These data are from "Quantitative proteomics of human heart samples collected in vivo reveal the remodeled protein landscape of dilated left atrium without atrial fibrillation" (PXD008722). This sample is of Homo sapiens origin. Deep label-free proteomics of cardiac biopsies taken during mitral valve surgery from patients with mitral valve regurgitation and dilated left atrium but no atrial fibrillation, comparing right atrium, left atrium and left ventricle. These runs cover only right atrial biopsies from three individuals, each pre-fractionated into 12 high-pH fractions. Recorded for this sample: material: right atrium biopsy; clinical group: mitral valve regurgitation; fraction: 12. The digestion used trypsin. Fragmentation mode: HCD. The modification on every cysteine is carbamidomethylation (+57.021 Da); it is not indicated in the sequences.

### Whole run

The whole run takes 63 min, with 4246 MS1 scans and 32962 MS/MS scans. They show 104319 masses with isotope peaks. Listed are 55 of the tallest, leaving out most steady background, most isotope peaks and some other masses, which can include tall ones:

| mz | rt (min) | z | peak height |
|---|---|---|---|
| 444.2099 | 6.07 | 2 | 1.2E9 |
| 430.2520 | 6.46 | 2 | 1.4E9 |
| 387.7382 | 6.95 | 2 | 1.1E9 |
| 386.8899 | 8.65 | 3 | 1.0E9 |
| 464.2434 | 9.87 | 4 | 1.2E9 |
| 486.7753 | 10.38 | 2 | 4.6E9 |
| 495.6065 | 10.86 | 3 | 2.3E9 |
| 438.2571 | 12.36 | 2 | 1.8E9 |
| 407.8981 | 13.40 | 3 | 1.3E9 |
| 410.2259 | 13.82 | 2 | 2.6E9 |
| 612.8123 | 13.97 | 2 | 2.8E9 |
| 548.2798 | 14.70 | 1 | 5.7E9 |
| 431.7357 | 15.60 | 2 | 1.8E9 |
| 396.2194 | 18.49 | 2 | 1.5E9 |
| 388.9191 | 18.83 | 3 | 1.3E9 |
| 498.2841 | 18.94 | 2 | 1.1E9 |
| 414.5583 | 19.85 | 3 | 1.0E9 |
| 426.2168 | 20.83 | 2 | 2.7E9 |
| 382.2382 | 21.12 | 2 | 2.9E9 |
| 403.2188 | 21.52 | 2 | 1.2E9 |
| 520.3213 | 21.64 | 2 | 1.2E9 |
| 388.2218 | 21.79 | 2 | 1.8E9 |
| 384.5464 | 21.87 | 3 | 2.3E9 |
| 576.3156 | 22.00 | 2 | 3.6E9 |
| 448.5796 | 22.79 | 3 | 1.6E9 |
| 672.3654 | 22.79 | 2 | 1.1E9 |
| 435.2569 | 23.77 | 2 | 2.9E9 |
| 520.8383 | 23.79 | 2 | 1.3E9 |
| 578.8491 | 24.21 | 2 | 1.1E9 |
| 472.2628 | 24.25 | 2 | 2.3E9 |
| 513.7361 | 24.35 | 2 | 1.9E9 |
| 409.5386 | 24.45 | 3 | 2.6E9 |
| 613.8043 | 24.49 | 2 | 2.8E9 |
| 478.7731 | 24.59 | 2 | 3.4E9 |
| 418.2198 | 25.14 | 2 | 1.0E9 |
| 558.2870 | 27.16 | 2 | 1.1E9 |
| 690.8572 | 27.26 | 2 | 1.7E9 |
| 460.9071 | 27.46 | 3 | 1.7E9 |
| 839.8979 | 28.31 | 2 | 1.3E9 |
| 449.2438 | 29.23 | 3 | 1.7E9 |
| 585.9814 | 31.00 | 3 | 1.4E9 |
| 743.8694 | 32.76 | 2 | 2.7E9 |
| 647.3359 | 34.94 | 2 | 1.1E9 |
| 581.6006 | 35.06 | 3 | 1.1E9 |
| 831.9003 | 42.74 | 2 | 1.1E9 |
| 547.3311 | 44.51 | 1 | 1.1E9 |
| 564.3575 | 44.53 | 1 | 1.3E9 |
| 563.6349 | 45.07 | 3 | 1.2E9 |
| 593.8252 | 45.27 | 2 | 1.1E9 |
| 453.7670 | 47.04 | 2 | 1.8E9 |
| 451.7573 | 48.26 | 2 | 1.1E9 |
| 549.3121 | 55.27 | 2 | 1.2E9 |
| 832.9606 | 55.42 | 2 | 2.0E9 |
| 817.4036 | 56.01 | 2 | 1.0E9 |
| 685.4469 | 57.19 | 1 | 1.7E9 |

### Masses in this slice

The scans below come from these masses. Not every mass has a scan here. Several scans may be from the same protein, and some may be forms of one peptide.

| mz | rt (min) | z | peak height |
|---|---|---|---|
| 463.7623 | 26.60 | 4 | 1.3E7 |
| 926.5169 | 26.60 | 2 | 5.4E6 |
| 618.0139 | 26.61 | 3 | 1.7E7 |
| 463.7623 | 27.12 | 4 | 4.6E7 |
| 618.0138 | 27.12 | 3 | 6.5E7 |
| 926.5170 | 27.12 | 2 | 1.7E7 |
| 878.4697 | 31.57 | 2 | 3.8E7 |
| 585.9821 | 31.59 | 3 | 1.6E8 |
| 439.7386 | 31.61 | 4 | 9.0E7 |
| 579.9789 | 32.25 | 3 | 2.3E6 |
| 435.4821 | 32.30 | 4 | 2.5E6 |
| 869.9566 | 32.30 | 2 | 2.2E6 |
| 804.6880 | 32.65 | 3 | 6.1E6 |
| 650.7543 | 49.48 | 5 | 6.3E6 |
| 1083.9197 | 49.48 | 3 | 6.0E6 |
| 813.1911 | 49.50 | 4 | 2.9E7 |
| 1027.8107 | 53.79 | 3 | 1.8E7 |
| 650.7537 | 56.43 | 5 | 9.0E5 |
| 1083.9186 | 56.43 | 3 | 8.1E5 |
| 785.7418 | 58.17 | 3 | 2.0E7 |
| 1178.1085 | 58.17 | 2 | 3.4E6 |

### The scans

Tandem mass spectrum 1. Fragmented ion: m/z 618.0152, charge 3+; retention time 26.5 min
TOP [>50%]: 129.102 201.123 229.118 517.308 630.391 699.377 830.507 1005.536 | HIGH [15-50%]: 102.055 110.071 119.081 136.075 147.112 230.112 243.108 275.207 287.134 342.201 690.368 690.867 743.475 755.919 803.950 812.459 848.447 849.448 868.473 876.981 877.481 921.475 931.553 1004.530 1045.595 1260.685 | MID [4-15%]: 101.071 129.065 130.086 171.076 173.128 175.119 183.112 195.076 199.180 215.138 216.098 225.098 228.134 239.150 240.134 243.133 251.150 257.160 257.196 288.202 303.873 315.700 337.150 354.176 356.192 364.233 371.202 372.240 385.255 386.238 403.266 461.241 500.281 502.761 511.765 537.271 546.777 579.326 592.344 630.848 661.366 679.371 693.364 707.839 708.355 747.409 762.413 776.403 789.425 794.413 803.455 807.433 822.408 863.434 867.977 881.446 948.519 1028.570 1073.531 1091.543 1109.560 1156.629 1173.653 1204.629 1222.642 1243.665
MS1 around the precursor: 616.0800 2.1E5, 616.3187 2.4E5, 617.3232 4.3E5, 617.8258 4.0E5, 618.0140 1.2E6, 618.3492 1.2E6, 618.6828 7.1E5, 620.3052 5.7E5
Suggested sequence: VQ[Deamidated]LLHSQNTSLINQKK
P(correct): 0.99
Close rivals: none in contention
Source protein: Myosin-6 (MYH6, P13533) (or a close relative)
Labelled peaks:
ion	m/z
y_1+	147.112
y_2+	275.207
y_3+	403.266
y_4+	517.308
y_5+	630.391
y_5++	315.700
y_6+	743.475
y_6++	372.240
y_7+	830.507
y_8+	931.553
y_9+	1045.595
y_10+	1173.653
y_11+	1260.685
y_11++	630.848
y_12++	699.377
y_13++	755.919
y_14++	812.459
y_15++	876.981
b_2+	229.118
b_3+	342.201
b_5+	592.344
b_6+	679.371
b_7+	807.433
b_8+	921.475
b_8++	461.241
b_9++	511.765
b_10+	1109.560
b_11+	1222.642
y_1-H2O+	129.102
y_1-NH3+	130.086
y_2-H2O+	257.196
y_3-H2O+	385.255
y_3-NH3+	386.238
y_4-NH3+	500.281
y_9-NH3+	1028.570
y_10-NH3+	1156.629
y_11-NH3+	1243.665
y_12-H2O++	690.368
y_12-NH3++	690.867
y_13-NH3++	747.409
y_14-H2O++	803.455
y_14-NH3++	803.950
y_15-H2O++	867.977
y_15-NH3++	868.473
b_6-H2O+	661.366
b_9-H2O++	502.761
b_10-H2O+	1091.543
b_11-H2O+	1204.629
a_2+	201.123
internal-Q[Deamidated]L-CO	215.138
internal-SQ	216.098
internal-HS	225.098
internal-IN	228.134
internal-QN	243.108
internal-Q[Deamidated]L	243.133
internal-LH	251.150
internal-QK	257.160
internal-INQ	356.192
internal-LLH	364.233
internal-NQK	371.202
Q immonium	101.071
H immonium	110.071
y_15++ isotope	877.481

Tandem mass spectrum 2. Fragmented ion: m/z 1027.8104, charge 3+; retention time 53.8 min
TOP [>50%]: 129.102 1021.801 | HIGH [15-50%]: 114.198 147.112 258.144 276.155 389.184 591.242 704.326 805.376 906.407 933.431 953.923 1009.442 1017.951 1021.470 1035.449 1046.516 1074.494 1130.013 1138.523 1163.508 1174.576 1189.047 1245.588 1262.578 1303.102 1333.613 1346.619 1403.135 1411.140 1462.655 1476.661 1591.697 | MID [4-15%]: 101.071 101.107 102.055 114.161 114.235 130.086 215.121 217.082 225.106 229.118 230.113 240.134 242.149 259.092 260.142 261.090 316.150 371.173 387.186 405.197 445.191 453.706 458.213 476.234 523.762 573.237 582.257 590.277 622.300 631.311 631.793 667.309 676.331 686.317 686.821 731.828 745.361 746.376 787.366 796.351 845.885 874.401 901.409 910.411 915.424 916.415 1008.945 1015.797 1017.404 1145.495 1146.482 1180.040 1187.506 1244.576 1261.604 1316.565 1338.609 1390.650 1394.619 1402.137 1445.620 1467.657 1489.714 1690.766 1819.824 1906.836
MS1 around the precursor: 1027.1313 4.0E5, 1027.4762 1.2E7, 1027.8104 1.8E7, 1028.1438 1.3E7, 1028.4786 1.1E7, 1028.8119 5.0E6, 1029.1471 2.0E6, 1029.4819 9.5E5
Suggested sequence: KMESDLTQLQSEVEEAVQECRNAEEK picked at isotope +1
P(correct): 0.99
Close rivals: none in contention
Source protein: Myosin-6 (MYH6, P13533)
Labelled peaks:
ion	m/z
y_1+	147.112
y_2+	276.155
y_3+	405.197
y_4+	476.234
y_5+	590.277
y_6+	746.376
y_7+	906.407
y_7++	453.706
y_8+	1035.449
y_9+	1163.508
y_9++	582.257
y_10+	1262.578
y_10++	631.793
y_11+	1333.613
y_11++	667.309
y_12+	1462.655
y_12++	731.828
y_13+	1591.697
y_13++	796.351
y_14+	1690.766
y_14++	845.885
y_15++	910.411
y_16+	1906.836
y_16++	953.923
y_17++	1017.951
y_18++	1074.494
y_19++	1138.523
y_20++	1189.047
y_21++	1245.588
y_23++	1346.619
y_24++	1411.140
y_25++	1476.661
b_2+	260.142
b_3+	389.184
b_5+	591.242
b_6+	704.326
b_7+	805.376
b_8+	933.431
b_9+	1046.516
b_9++	523.762
b_10+	1174.576
b_11+	1261.604
b_11++	631.311
b_12+	1390.650
b_13+	1489.714
b_13++	745.361
b_15++	874.401
b_22++	1303.102
b_23++	1338.609
b_24++	1403.135
b_25++	1467.657
y_1-H2O+	129.102
y_1-NH3+	130.086
y_2-H2O+	258.144
y_3-H2O+	387.186
y_7-NH3++	445.191
y_9-H2O+	1145.495
y_9-NH3+	1146.482
y_12-NH3+	1445.620
y_17-H2O++	1008.945
y_17-NH3++	1009.442
y_19-NH3++	1130.013
y_20-H2O++	1180.040
y_24-H2O++	1402.137
b_3-H2O+	371.173
b_5-H2O+	573.237
b_6-H2O+	686.317
b_7-H2O+	787.366
b_8-H2O+	915.424
b_11-NH3+	1244.576
b_11-H2O++	622.300
b_12-H2O++	686.821
b_16-NH3++	901.409
b_24-NH3++	1394.619
a_1+	101.107
a_6+	676.331
p-H2O+++	1021.470
p-NH3+++	1021.801
internal-ES	217.082
internal-DL	229.118
internal-TQ	230.113
internal-QL	242.149
internal-EE	259.092
internal-ME	261.090
internal-SDL	316.150
Q immonium	101.071
E immonium	102.055

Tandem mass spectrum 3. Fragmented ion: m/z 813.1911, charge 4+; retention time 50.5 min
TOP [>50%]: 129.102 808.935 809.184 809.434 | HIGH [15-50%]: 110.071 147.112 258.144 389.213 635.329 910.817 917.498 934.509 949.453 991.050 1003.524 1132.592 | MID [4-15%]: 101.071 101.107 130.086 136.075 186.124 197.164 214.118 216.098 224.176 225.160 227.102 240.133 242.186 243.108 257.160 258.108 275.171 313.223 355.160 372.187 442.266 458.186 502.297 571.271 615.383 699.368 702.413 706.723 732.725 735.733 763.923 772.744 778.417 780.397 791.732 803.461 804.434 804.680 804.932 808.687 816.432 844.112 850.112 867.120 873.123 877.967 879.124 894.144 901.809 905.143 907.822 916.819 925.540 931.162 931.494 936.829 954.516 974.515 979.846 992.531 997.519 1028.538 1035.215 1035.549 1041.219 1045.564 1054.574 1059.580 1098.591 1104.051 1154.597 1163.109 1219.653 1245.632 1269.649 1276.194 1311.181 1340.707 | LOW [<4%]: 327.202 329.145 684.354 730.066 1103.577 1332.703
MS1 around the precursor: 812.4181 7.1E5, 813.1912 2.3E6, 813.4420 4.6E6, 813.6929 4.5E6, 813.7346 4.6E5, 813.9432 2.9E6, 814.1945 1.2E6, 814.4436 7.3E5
Suggested sequence: KLAEQELIETSERVQLLHSQNTSLINQK
P(correct): 0.99
Close rivals: none in contention
Source protein: Myosin-6 (MYH6, P13533) (or a close relative)
Labelled peaks:
ion	m/z
y_1+	147.112
y_2+	275.171
y_3+	389.213
y_4+	502.297
y_5+	615.383
y_6+	702.413
y_7+	803.461
y_8+	917.498
y_9+	1045.564
y_10+	1132.592
y_11+	1269.649
y_11++	635.329
y_19++	1098.591
y_19+++	732.725
y_20++	1163.109
y_21++	1219.653
y_22++	1276.194
y_23++	1340.707
y_23+++	894.144
y_24+++	936.829
y_25+++	979.846
y_26+++	1003.524
y_27+++	1041.219
b_2+	242.186
b_3+	313.223
b_4+	442.266
b_6+	699.368
b_8+	925.540
b_9+	1054.574
b_15++	877.967
b_16++	934.509
b_17++	991.050
b_18++	1059.580
b_18+++	706.723
b_19+++	735.733
b_20+++	778.417
b_21+++	816.432
b_22+++	850.112
b_23+++	879.124
b_24+++	916.819
b_25+++	954.516
b_26+++	992.531
b_27+++	1035.215
y_1-H2O+	129.102
y_1-NH3+	130.086
y_2-H2O+	257.160
y_2-NH3+	258.144
y_3-NH3+	372.187
y_9-NH3+	1028.538
y_20-NH3++	1154.597
b_2-H2O+	224.176
b_2-NH3+	225.160
b_14-H2O++	804.932
a_1+	101.107
p-H2O++++	808.687
p-NH3++++	808.935
internal-SQ	216.098
internal-QN	243.108
internal-EQ	258.108
internal-AEQ	329.145
internal-AEQE	458.186
Q immonium	101.071
H immonium	110.071
p-NH3++++ isotope	809.184
p-NH3++++ 2nd isotope	809.434
b_27+++ isotope	1035.549

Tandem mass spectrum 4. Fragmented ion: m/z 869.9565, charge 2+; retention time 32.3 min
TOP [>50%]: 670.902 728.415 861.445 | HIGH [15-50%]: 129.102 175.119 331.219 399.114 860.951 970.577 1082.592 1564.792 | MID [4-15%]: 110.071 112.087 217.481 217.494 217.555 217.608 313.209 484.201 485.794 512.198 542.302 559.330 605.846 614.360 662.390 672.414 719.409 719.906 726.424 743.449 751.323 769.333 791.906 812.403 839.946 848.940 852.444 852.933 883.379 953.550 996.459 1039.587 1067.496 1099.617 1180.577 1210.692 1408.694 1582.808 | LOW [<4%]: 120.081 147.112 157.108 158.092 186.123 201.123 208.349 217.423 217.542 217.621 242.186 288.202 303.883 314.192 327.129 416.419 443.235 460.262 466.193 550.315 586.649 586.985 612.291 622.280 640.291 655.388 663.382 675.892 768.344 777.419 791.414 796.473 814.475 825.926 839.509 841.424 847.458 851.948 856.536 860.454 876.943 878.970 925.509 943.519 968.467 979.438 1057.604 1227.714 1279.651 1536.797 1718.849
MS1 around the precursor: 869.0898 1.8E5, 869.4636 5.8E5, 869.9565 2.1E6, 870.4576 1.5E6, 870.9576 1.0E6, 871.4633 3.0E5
Suggested sequence: no peptide assigned

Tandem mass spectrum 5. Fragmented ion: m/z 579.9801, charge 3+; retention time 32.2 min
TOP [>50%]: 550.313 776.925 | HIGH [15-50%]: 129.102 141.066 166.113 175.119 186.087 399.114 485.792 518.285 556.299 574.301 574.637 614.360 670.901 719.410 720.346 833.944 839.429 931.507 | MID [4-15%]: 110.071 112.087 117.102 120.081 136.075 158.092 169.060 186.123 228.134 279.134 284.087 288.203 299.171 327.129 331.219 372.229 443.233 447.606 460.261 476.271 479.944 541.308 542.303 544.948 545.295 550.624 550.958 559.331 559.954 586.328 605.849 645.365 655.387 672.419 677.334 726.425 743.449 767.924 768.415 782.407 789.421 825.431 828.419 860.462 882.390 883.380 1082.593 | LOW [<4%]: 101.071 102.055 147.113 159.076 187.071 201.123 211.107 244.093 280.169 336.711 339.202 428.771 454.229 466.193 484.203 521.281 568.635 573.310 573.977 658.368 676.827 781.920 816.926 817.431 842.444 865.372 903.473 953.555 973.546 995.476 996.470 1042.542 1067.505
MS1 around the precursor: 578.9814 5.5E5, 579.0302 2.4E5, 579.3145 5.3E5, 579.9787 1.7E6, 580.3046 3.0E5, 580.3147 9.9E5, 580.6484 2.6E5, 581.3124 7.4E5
Suggested sequence: ANDD[Dehydrated]LKENIAIVERR
P(correct): 0.90
Close rivals: none in contention
Source protein: Myosin-6 (MYH6, P13533) (or a close relative)
Labelled peaks:
ion	m/z
y_1+	175.119
y_2+	331.219
y_2++	166.113
y_3+	460.261
y_4+	559.331
y_4++	280.169
y_5+	672.419
y_5++	336.711
y_6+	743.449
y_6++	372.229
y_7++	428.771
y_8++	485.792
y_9++	550.313
y_10++	614.360
y_11++	670.901
y_12++	719.410
y_12+++	479.944
y_13++	776.925
y_13+++	518.285
y_14++	833.944
y_14+++	556.299
b_2+	186.087
b_8+	882.390
b_9+	995.476
b_14++	782.407
y_3-NH3+	443.233
y_4-NH3+	542.303
y_5-NH3+	655.387
y_6-NH3+	726.425
y_8-NH3+	953.555
y_9-NH3+	1082.593
y_9-H2O++	541.308
y_10-NH3++	605.849
y_13-H2O++	767.924
y_13-NH3++	768.415
y_14-NH3++	825.431
b_2-NH3+	169.060
b_3-NH3+	284.087
b_8-NH3+	865.372
a_2+	158.092
p-H2O+++	573.977
p-NH3+++	574.301
internal-D[Dehydrated]L	211.107
internal-NI	228.134
internal-EN	244.093
internal-NIA	299.171
internal-D[Dehydrated]LK	339.202
internal-DD[Dehydrated]LK	454.229
E immonium	102.055
R-NH3 immonium	112.087
p-NH3+++ isotope	574.637

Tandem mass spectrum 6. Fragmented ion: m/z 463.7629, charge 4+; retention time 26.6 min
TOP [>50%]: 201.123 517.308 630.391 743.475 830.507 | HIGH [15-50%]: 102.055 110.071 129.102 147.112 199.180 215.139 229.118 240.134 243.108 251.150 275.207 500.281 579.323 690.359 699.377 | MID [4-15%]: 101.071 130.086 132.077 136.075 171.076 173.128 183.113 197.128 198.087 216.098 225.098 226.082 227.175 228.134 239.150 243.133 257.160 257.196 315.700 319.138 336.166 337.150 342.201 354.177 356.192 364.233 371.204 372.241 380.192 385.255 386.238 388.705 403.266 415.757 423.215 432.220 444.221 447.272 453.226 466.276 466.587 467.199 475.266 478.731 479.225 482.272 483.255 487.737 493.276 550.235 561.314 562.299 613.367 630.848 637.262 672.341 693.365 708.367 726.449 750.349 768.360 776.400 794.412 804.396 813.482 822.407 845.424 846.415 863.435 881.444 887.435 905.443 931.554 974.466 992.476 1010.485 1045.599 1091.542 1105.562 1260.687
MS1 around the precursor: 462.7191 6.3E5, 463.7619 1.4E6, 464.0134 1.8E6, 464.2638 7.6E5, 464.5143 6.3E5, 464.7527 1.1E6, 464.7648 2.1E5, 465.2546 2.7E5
The same neutral mass as scan 1, in a different charge state and at about the same time. Shared peaks include scan 1's y_6+, y_6++, y_7+, y_8+, y_9+, y_11+, y_11++ and y_12++.
Suggested sequence: VQ[Deamidated]LLHSQNTSLINQKK
P(correct): 0.98
Close rivals: none in contention
Source protein: Myosin-6 (MYH6, P13533) (or a close relative)
Labelled peaks:
ion	m/z
y_1+	147.112
y_2+	275.207
y_3+	403.266
y_4+	517.308
y_5+	630.391
y_5++	315.700
y_6+	743.475
y_6++	372.241
y_7+	830.507
y_7++	415.757
y_8+	931.554
y_8++	466.276
y_9+	1045.599
y_11+	1260.687
y_11++	630.848
y_12++	699.377
y_12+++	466.587
b_2+	229.118
b_3+	342.201
y_1-H2O+	129.102
y_1-NH3+	130.086
y_2-H2O+	257.196
y_3-H2O+	385.255
y_3-NH3+	386.238
y_4-NH3+	500.281
y_5-NH3+	613.367
y_6-NH3+	726.449
y_7-NH3+	813.482
b_10-H2O+	1091.542
a_2+	201.123
internal-SQ-H2O	198.087
internal-LL-CO	199.180
internal-Q[Deamidated]L-CO	215.139
internal-SQ	216.098
internal-HS	225.098
internal-LL	227.175
internal-IN	228.134
internal-QN	243.108
internal-Q[Deamidated]L	243.133
internal-LH	251.150
internal-QK	257.160
internal-INQ	356.192
internal-LLH	364.233
internal-NQK	371.204
internal-HSQN	467.199
internal-Q[Deamidated]LLH	493.276
Q immonium	101.071
H immonium	110.071

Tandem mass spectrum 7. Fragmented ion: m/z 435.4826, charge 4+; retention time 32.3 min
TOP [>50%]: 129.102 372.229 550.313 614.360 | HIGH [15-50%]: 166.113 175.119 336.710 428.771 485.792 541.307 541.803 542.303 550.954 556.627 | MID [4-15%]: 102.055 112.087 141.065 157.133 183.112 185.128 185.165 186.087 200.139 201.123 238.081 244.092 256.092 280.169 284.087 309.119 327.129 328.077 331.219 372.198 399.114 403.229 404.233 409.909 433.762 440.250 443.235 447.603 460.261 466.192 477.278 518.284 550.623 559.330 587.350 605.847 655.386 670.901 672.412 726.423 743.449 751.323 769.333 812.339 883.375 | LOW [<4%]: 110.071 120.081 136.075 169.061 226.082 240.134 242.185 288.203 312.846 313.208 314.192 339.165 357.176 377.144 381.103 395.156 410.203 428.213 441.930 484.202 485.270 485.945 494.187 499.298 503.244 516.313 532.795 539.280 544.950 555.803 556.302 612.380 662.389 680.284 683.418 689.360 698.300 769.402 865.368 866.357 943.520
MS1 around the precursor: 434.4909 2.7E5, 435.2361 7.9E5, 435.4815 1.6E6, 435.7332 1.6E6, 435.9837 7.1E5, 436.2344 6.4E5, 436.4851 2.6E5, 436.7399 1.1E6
Compared with scan 5, this peptide measures about 0.98 Da heavier. Recurring here: scan 5's y_5++, y_6+, y_6++, y_7++, y_8++, y_9++, y_10++ and y_11++. Shifted by that mass, divided by the ion's charge: scan 5's b_8+ to 883.375, y_14+++ to 556.627.
Suggested sequence: AN[Ammonia-loss]DDLKENIAIVERR
P(correct): 0.60
Close rivals: something else - 0.40
Source protein: Myosin-6 (MYH6, P13533) (or a close relative), if the peptide is right
Labelled peaks:
ion	m/z
y_1+	175.119
y_2+	331.219
y_2++	166.113
y_3+	460.261
y_4+	559.330
y_4++	280.169
y_5+	672.412
y_5++	336.710
y_6+	743.449
y_6++	372.229
y_7++	428.771
y_8++	485.792
y_9++	550.313
y_10++	614.360
y_10+++	409.909
y_11++	670.901
y_11+++	447.603
y_12+++	485.945
y_14+++	556.627
b_2+	169.061
b_3+	284.087
b_4+	399.114
b_7+	769.333
b_8+	883.375
y_2-H2O+	313.208
y_2-NH3+	314.192
y_3-NH3+	443.235
y_4-NH3+	542.303
y_5-NH3+	655.386
y_6-NH3+	726.423
y_8-NH3++	477.278
y_9-H2O++	541.307
y_9-NH3++	541.803
y_10-NH3++	605.847
y_11-NH3++	662.389
b_4-H2O+	381.103
b_5-H2O+	494.187
b_7-H2O+	751.323
b_8-H2O+	865.368
b_8-NH3+	866.357
a_2+	141.065
a_3+	256.092
internal-IA-CO	157.133
internal-IA	185.128
internal-EN-H2O	226.082
internal-LK	242.185
internal-EN	244.092
internal-N[Ammonia-loss]DD	328.077
internal-ENI-H2O	339.165
internal-ENI	357.176
internal-ENIA	428.213
internal-LKEN	485.270
E immonium	102.055
R-NH3 immonium	112.087

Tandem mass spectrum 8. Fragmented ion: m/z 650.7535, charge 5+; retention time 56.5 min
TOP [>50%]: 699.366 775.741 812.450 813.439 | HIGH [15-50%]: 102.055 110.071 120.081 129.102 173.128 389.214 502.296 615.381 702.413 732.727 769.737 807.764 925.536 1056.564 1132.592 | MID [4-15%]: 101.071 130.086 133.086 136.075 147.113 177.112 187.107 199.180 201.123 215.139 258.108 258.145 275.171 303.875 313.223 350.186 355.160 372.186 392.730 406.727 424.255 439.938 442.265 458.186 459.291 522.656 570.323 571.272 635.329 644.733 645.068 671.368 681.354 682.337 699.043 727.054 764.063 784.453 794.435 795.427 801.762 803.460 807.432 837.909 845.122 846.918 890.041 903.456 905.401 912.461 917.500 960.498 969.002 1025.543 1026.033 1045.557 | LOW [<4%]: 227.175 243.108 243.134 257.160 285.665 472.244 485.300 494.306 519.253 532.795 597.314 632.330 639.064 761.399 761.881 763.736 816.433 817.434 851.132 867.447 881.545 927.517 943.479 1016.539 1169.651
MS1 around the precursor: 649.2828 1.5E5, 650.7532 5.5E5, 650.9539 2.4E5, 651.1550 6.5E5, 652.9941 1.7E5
Same neutral mass as scan 3, at another charge, but 6 min later. The peaks in common include scan 3's y_5+, y_6+, y_7+, y_8+, y_9+, y_10+, y_11++ and y_19+++.
Suggested sequence: KLAEQELIETSERVQLLHSQNTSLINQK
P(correct): 0.99
Close rivals: none in contention
Source protein: Myosin-6 (MYH6, P13533) (or a close relative)
Labelled peaks:
ion	m/z
y_1+	147.113
y_2+	275.171
y_3+	389.214
y_4+	502.296
y_5+	615.381
y_6+	702.413
y_7+	803.460
y_8+	917.500
y_9+	1045.557
y_10+	1132.592
y_11++	635.329
y_18+++	699.043
y_19+++	732.727
y_20+++	775.741
y_21+++	813.439
y_22+++	851.132
b_3+	313.223
b_4+	442.265
b_5+	570.323
b_5++	285.665
b_6+	699.366
b_6++	350.186
b_7+	812.450
b_7++	406.727
b_8+	925.536
b_21+++	816.433
y_1-H2O+	129.102
y_1-NH3+	130.086
y_2-H2O+	257.160
y_2-NH3+	258.145
y_3-NH3+	372.186
b_4-H2O+	424.255
b_6-H2O+	681.354
b_6-NH3+	682.337
b_7-H2O+	794.435
b_7-NH3+	795.427
a_6+	671.368
a_7+	784.453
internal-SL-CO	173.128
internal-LI-CO	199.180
internal-SL	201.123
internal-EL-CO	215.139
internal-LI	227.175
internal-QN	243.108
internal-EL	243.134
internal-EQ	258.108
internal-AEQE	458.186
Q immonium	101.071
E immonium	102.055
H immonium	110.071

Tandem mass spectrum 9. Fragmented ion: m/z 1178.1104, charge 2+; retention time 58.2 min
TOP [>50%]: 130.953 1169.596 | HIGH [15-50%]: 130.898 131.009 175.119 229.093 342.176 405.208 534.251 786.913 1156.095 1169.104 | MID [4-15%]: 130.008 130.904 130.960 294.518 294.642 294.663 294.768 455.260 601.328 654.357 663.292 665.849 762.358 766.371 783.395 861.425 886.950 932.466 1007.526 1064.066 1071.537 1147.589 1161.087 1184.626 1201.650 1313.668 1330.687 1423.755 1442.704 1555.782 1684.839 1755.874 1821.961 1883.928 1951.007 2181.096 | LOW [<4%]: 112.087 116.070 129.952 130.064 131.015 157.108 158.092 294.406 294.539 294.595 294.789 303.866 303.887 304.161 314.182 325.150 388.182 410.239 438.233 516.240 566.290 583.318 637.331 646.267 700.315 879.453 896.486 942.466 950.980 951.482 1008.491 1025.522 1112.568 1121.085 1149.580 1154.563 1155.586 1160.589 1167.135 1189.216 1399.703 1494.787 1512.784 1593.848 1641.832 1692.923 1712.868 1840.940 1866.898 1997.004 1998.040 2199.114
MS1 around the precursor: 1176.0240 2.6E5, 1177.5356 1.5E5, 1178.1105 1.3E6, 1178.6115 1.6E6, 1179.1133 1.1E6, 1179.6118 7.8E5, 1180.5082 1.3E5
Suggested sequence: NNLLQAELEELRAVVEQ[Deamidated]TER
P(correct): 0.99
Close rivals: none in contention
Source protein: Myosin-6 (MYH6, P13533) (or a close relative)
Labelled peaks:
ion	m/z
y_1+	175.119
y_2+	304.161
y_3+	405.208
y_4+	534.251
y_5+	663.292
y_6+	762.358
y_7+	861.425
y_8+	932.466
y_10+	1201.650
y_10++	601.328
y_11+	1330.687
y_11++	665.849
y_13++	786.913
y_15++	886.950
y_16++	950.980
y_17++	1007.526
y_18++	1064.066
y_19++	1121.085
b_2+	229.093
b_3+	342.176
b_4+	455.260
b_5+	583.318
b_6+	654.357
b_7+	783.395
b_8+	896.486
b_9+	1025.522
b_10+	1154.563
b_12+	1423.755
b_13+	1494.787
b_14+	1593.848
b_15+	1692.923
b_16+	1821.961
b_17+	1951.007
b_19+	2181.096
y_1-H2O+	157.108
y_1-NH3+	158.092
y_3-NH3+	388.182
y_4-H2O+	516.240
y_5-NH3+	646.267
y_9-NH3+	1071.537
y_10-NH3+	1184.626
y_11-NH3+	1313.668
y_12-NH3+	1442.704
y_13-NH3+	1555.782
y_14-NH3+	1684.839
y_15-NH3+	1755.874
y_16-NH3+	1883.928
y_16-NH3++	942.466
y_17-NH3+	1997.004
y_19-NH3++	1112.568
b_3-NH3+	325.150
b_4-NH3+	438.233
b_5-NH3+	566.290
b_6-NH3+	637.331
b_7-NH3+	766.371
b_8-NH3+	879.453
b_9-NH3+	1008.491
a_3+	314.182
p-H2O++	1169.104
p-NH3++	1169.596
R-NH3 immonium	112.087
y_16++ isotope	951.482

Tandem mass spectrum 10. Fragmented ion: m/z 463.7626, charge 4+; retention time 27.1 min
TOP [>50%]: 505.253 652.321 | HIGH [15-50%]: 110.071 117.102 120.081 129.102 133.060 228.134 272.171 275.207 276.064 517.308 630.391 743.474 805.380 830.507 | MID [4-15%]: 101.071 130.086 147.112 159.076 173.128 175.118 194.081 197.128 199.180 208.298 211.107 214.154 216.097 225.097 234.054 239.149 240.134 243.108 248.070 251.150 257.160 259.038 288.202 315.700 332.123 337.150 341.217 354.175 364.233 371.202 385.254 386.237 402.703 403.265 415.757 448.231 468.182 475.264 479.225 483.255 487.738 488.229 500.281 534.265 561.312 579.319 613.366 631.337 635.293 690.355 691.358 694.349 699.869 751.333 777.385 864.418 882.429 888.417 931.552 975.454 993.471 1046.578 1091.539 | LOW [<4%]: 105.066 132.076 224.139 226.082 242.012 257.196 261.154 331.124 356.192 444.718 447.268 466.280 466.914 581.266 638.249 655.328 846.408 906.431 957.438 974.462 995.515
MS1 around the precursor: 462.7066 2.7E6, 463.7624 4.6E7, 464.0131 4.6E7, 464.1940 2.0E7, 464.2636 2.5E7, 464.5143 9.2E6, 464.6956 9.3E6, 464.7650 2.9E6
Same precursor as scan 6. A modification may sit on another residue here, which would move the fragments between the two sites. Recurring here: that scan's y_4+, y_5+, y_5++, y_6+, y_7+, y_7++, y_8+ and y_8++.
Suggested sequence: VQLLHSQN[Deamidated]TSLINQKK
P(correct): 0.90
Close rivals: VQLLHSQ[Deamidated]NTSLINQKK - 0.10
The fragments leave the site open.
Source protein: Myosin-6 (MYH6, P13533) (or a close relative)
Labelled peaks (first sequence):
ion	m/z
y_1+	147.112
y_2+	275.207
y_3+	403.265
y_4+	517.308
y_5+	630.391
y_5++	315.700
y_6+	743.474
y_7+	830.507
y_7++	415.757
y_8+	931.552
y_8++	466.280
y_9+	1046.578
y_11++	631.337
y_12++	699.869
y_12+++	466.914
b_2+	228.134
b_3+	341.217
y_1-H2O+	129.102
y_1-NH3+	130.086
y_2-H2O+	257.196
y_3-H2O+	385.254
y_3-NH3+	386.237
y_4-NH3+	500.281
y_5-NH3+	613.366
y_12-NH3++	691.358
b_2-NH3+	211.107
b_10-H2O+	1091.539
internal-SQN[Deamidated]	331.124
internal-INQ	356.192
internal-LLH	364.233
internal-NQK	371.202
internal-HSQN[Deamidated]	468.182
Q immonium	101.071
H immonium	110.071

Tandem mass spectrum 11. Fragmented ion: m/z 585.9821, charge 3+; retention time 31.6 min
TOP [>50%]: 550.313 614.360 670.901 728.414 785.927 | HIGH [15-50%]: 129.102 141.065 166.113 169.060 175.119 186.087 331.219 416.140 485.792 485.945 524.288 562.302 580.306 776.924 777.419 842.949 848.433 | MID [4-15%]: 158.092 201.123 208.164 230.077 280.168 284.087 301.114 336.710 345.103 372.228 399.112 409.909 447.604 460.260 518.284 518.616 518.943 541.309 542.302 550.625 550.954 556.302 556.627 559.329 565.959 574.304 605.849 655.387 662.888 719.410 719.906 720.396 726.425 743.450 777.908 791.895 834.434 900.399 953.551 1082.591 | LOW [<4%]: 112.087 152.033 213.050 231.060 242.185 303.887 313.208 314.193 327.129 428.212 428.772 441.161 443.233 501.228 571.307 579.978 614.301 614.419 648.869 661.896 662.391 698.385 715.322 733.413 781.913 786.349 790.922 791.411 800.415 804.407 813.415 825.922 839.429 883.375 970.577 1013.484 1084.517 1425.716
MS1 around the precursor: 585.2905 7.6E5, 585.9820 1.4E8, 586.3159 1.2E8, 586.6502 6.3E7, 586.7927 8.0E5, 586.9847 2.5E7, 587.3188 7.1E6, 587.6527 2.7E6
Relative to scan 5, this peptide measures about 18.01 Da heavier. The peaks in common include that scan's y_5++, y_6+, y_6++, y_7++, y_8++, y_9++, y_10++ and y_11++. Moved by the same mass, divided by the ion's charge: that scan's b_8+ to 900.399, b_9+ to 1013.484, b_14++ to 791.411, y_12++ to 728.414, y_12+++ to 485.945.
Suggested sequence: ANDDLKENIAIVERR
P(correct): 0.99
Close rivals: none in contention
Source protein: Myosin-6 (MYH6, P13533) (or a close relative)
Labelled peaks:
ion	m/z
y_1+	175.119
y_2+	331.219
y_2++	166.113
y_3+	460.260
y_4+	559.329
y_4++	280.168
y_5++	336.710
y_6+	743.450
y_6++	372.228
y_7++	428.772
y_8+	970.577
y_8++	485.792
y_9++	550.313
y_10++	614.360
y_11++	670.901
y_12++	728.414
y_12+++	485.945
y_13++	785.927
y_13+++	524.288
y_14++	842.949
y_14+++	562.302
b_2+	186.087
b_3+	301.114
b_4+	416.140
b_8+	900.399
b_9+	1013.484
b_10+	1084.517
b_13+	1425.716
b_14++	791.411
y_2-H2O+	313.208
y_2-NH3+	314.193
y_3-NH3+	443.233
y_4-NH3+	542.302
y_5-NH3+	655.387
y_6-NH3+	726.425
y_8-NH3+	953.551
y_9-NH3+	1082.591
y_9-H2O++	541.309
y_10-NH3++	605.849
y_11-H2O++	661.896
y_11-NH3++	662.391
y_12-H2O++	719.410
y_12-NH3++	719.906
y_13-H2O++	776.924
y_13-NH3++	777.419
y_14-NH3++	834.434
b_2-NH3+	169.060
b_3-NH3+	284.087
b_4-NH3+	399.112
b_8-NH3+	883.375
a_2+	158.092
p-H2O+++	579.978
p-NH3+++	580.306
internal-ND	230.077
internal-DD	231.060
internal-LK	242.185
internal-NDD	345.103
internal-ENIA	428.212
R-NH3 immonium	112.087

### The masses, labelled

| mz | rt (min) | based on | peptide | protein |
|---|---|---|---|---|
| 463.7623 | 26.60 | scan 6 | VQ[Deamidated]LLHSQNTSLINQKK | MYH6 (or a close relative) |
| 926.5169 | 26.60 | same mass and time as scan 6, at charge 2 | VQ[Deamidated]LLHSQNTSLINQKK | MYH6 (or a close relative) |
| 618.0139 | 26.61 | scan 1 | VQ[Deamidated]LLHSQNTSLINQKK | MYH6 (or a close relative) |
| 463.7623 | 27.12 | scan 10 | VQLLHSQN[Deamidated]TSLINQKK (site uncertain) | MYH6 (or a close relative) |
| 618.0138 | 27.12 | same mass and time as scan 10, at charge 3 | VQLLHSQN[Deamidated]TSLINQKK (site uncertain) | MYH6 (or a close relative) |
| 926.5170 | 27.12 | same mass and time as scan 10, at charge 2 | VQLLHSQN[Deamidated]TSLINQKK (site uncertain) | MYH6 (or a close relative) |
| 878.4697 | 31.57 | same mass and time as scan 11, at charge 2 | ANDDLKENIAIVERR | MYH6 (or a close relative) |
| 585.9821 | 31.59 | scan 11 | ANDDLKENIAIVERR | MYH6 (or a close relative) |
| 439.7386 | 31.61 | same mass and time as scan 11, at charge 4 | ANDDLKENIAIVERR | MYH6 (or a close relative) |
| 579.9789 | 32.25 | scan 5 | ANDD[Dehydrated]LKENIAIVERR | MYH6 (or a close relative) |
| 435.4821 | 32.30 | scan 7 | AN[Ammonia-loss]DDLKENIAIVERR (uncertain) | MYH6 (or a close relative), if the peptide is right |
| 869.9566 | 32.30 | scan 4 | unknown | - |
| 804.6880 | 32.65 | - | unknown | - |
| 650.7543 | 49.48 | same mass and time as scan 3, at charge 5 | KLAEQELIETSERVQLLHSQNTSLINQK | MYH6 (or a close relative) |
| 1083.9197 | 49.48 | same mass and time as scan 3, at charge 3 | KLAEQELIETSERVQLLHSQNTSLINQK | MYH6 (or a close relative) |
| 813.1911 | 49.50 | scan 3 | KLAEQELIETSERVQLLHSQNTSLINQK | MYH6 (or a close relative) |
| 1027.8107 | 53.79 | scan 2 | KMESDLTQLQSEVEEAVQECRNAEEK picked at isotope +1 | MYH6 |
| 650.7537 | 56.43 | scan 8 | KLAEQELIETSERVQLLHSQNTSLINQK | MYH6 (or a close relative) |
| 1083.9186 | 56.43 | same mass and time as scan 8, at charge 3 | KLAEQELIETSERVQLLHSQNTSLINQK | MYH6 (or a close relative) |
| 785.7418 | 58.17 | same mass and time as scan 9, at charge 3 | NNLLQAELEELRAVVEQ[Deamidated]TER | MYH6 (or a close relative) |
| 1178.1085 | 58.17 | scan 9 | NNLLQAELEELRAVVEQ[Deamidated]TER | MYH6 (or a close relative) |

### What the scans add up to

- Scans 1, 2, 3, 5, 6, 8, 9, 10 and 11: 5 peptides of Myosin-6 (MYH6, P13533). These scans cover residues 1665-1699 and 1702-1756 of its 1939 residues. 4 of the peptides could also come from a close relative. Scan 7 may belong here too.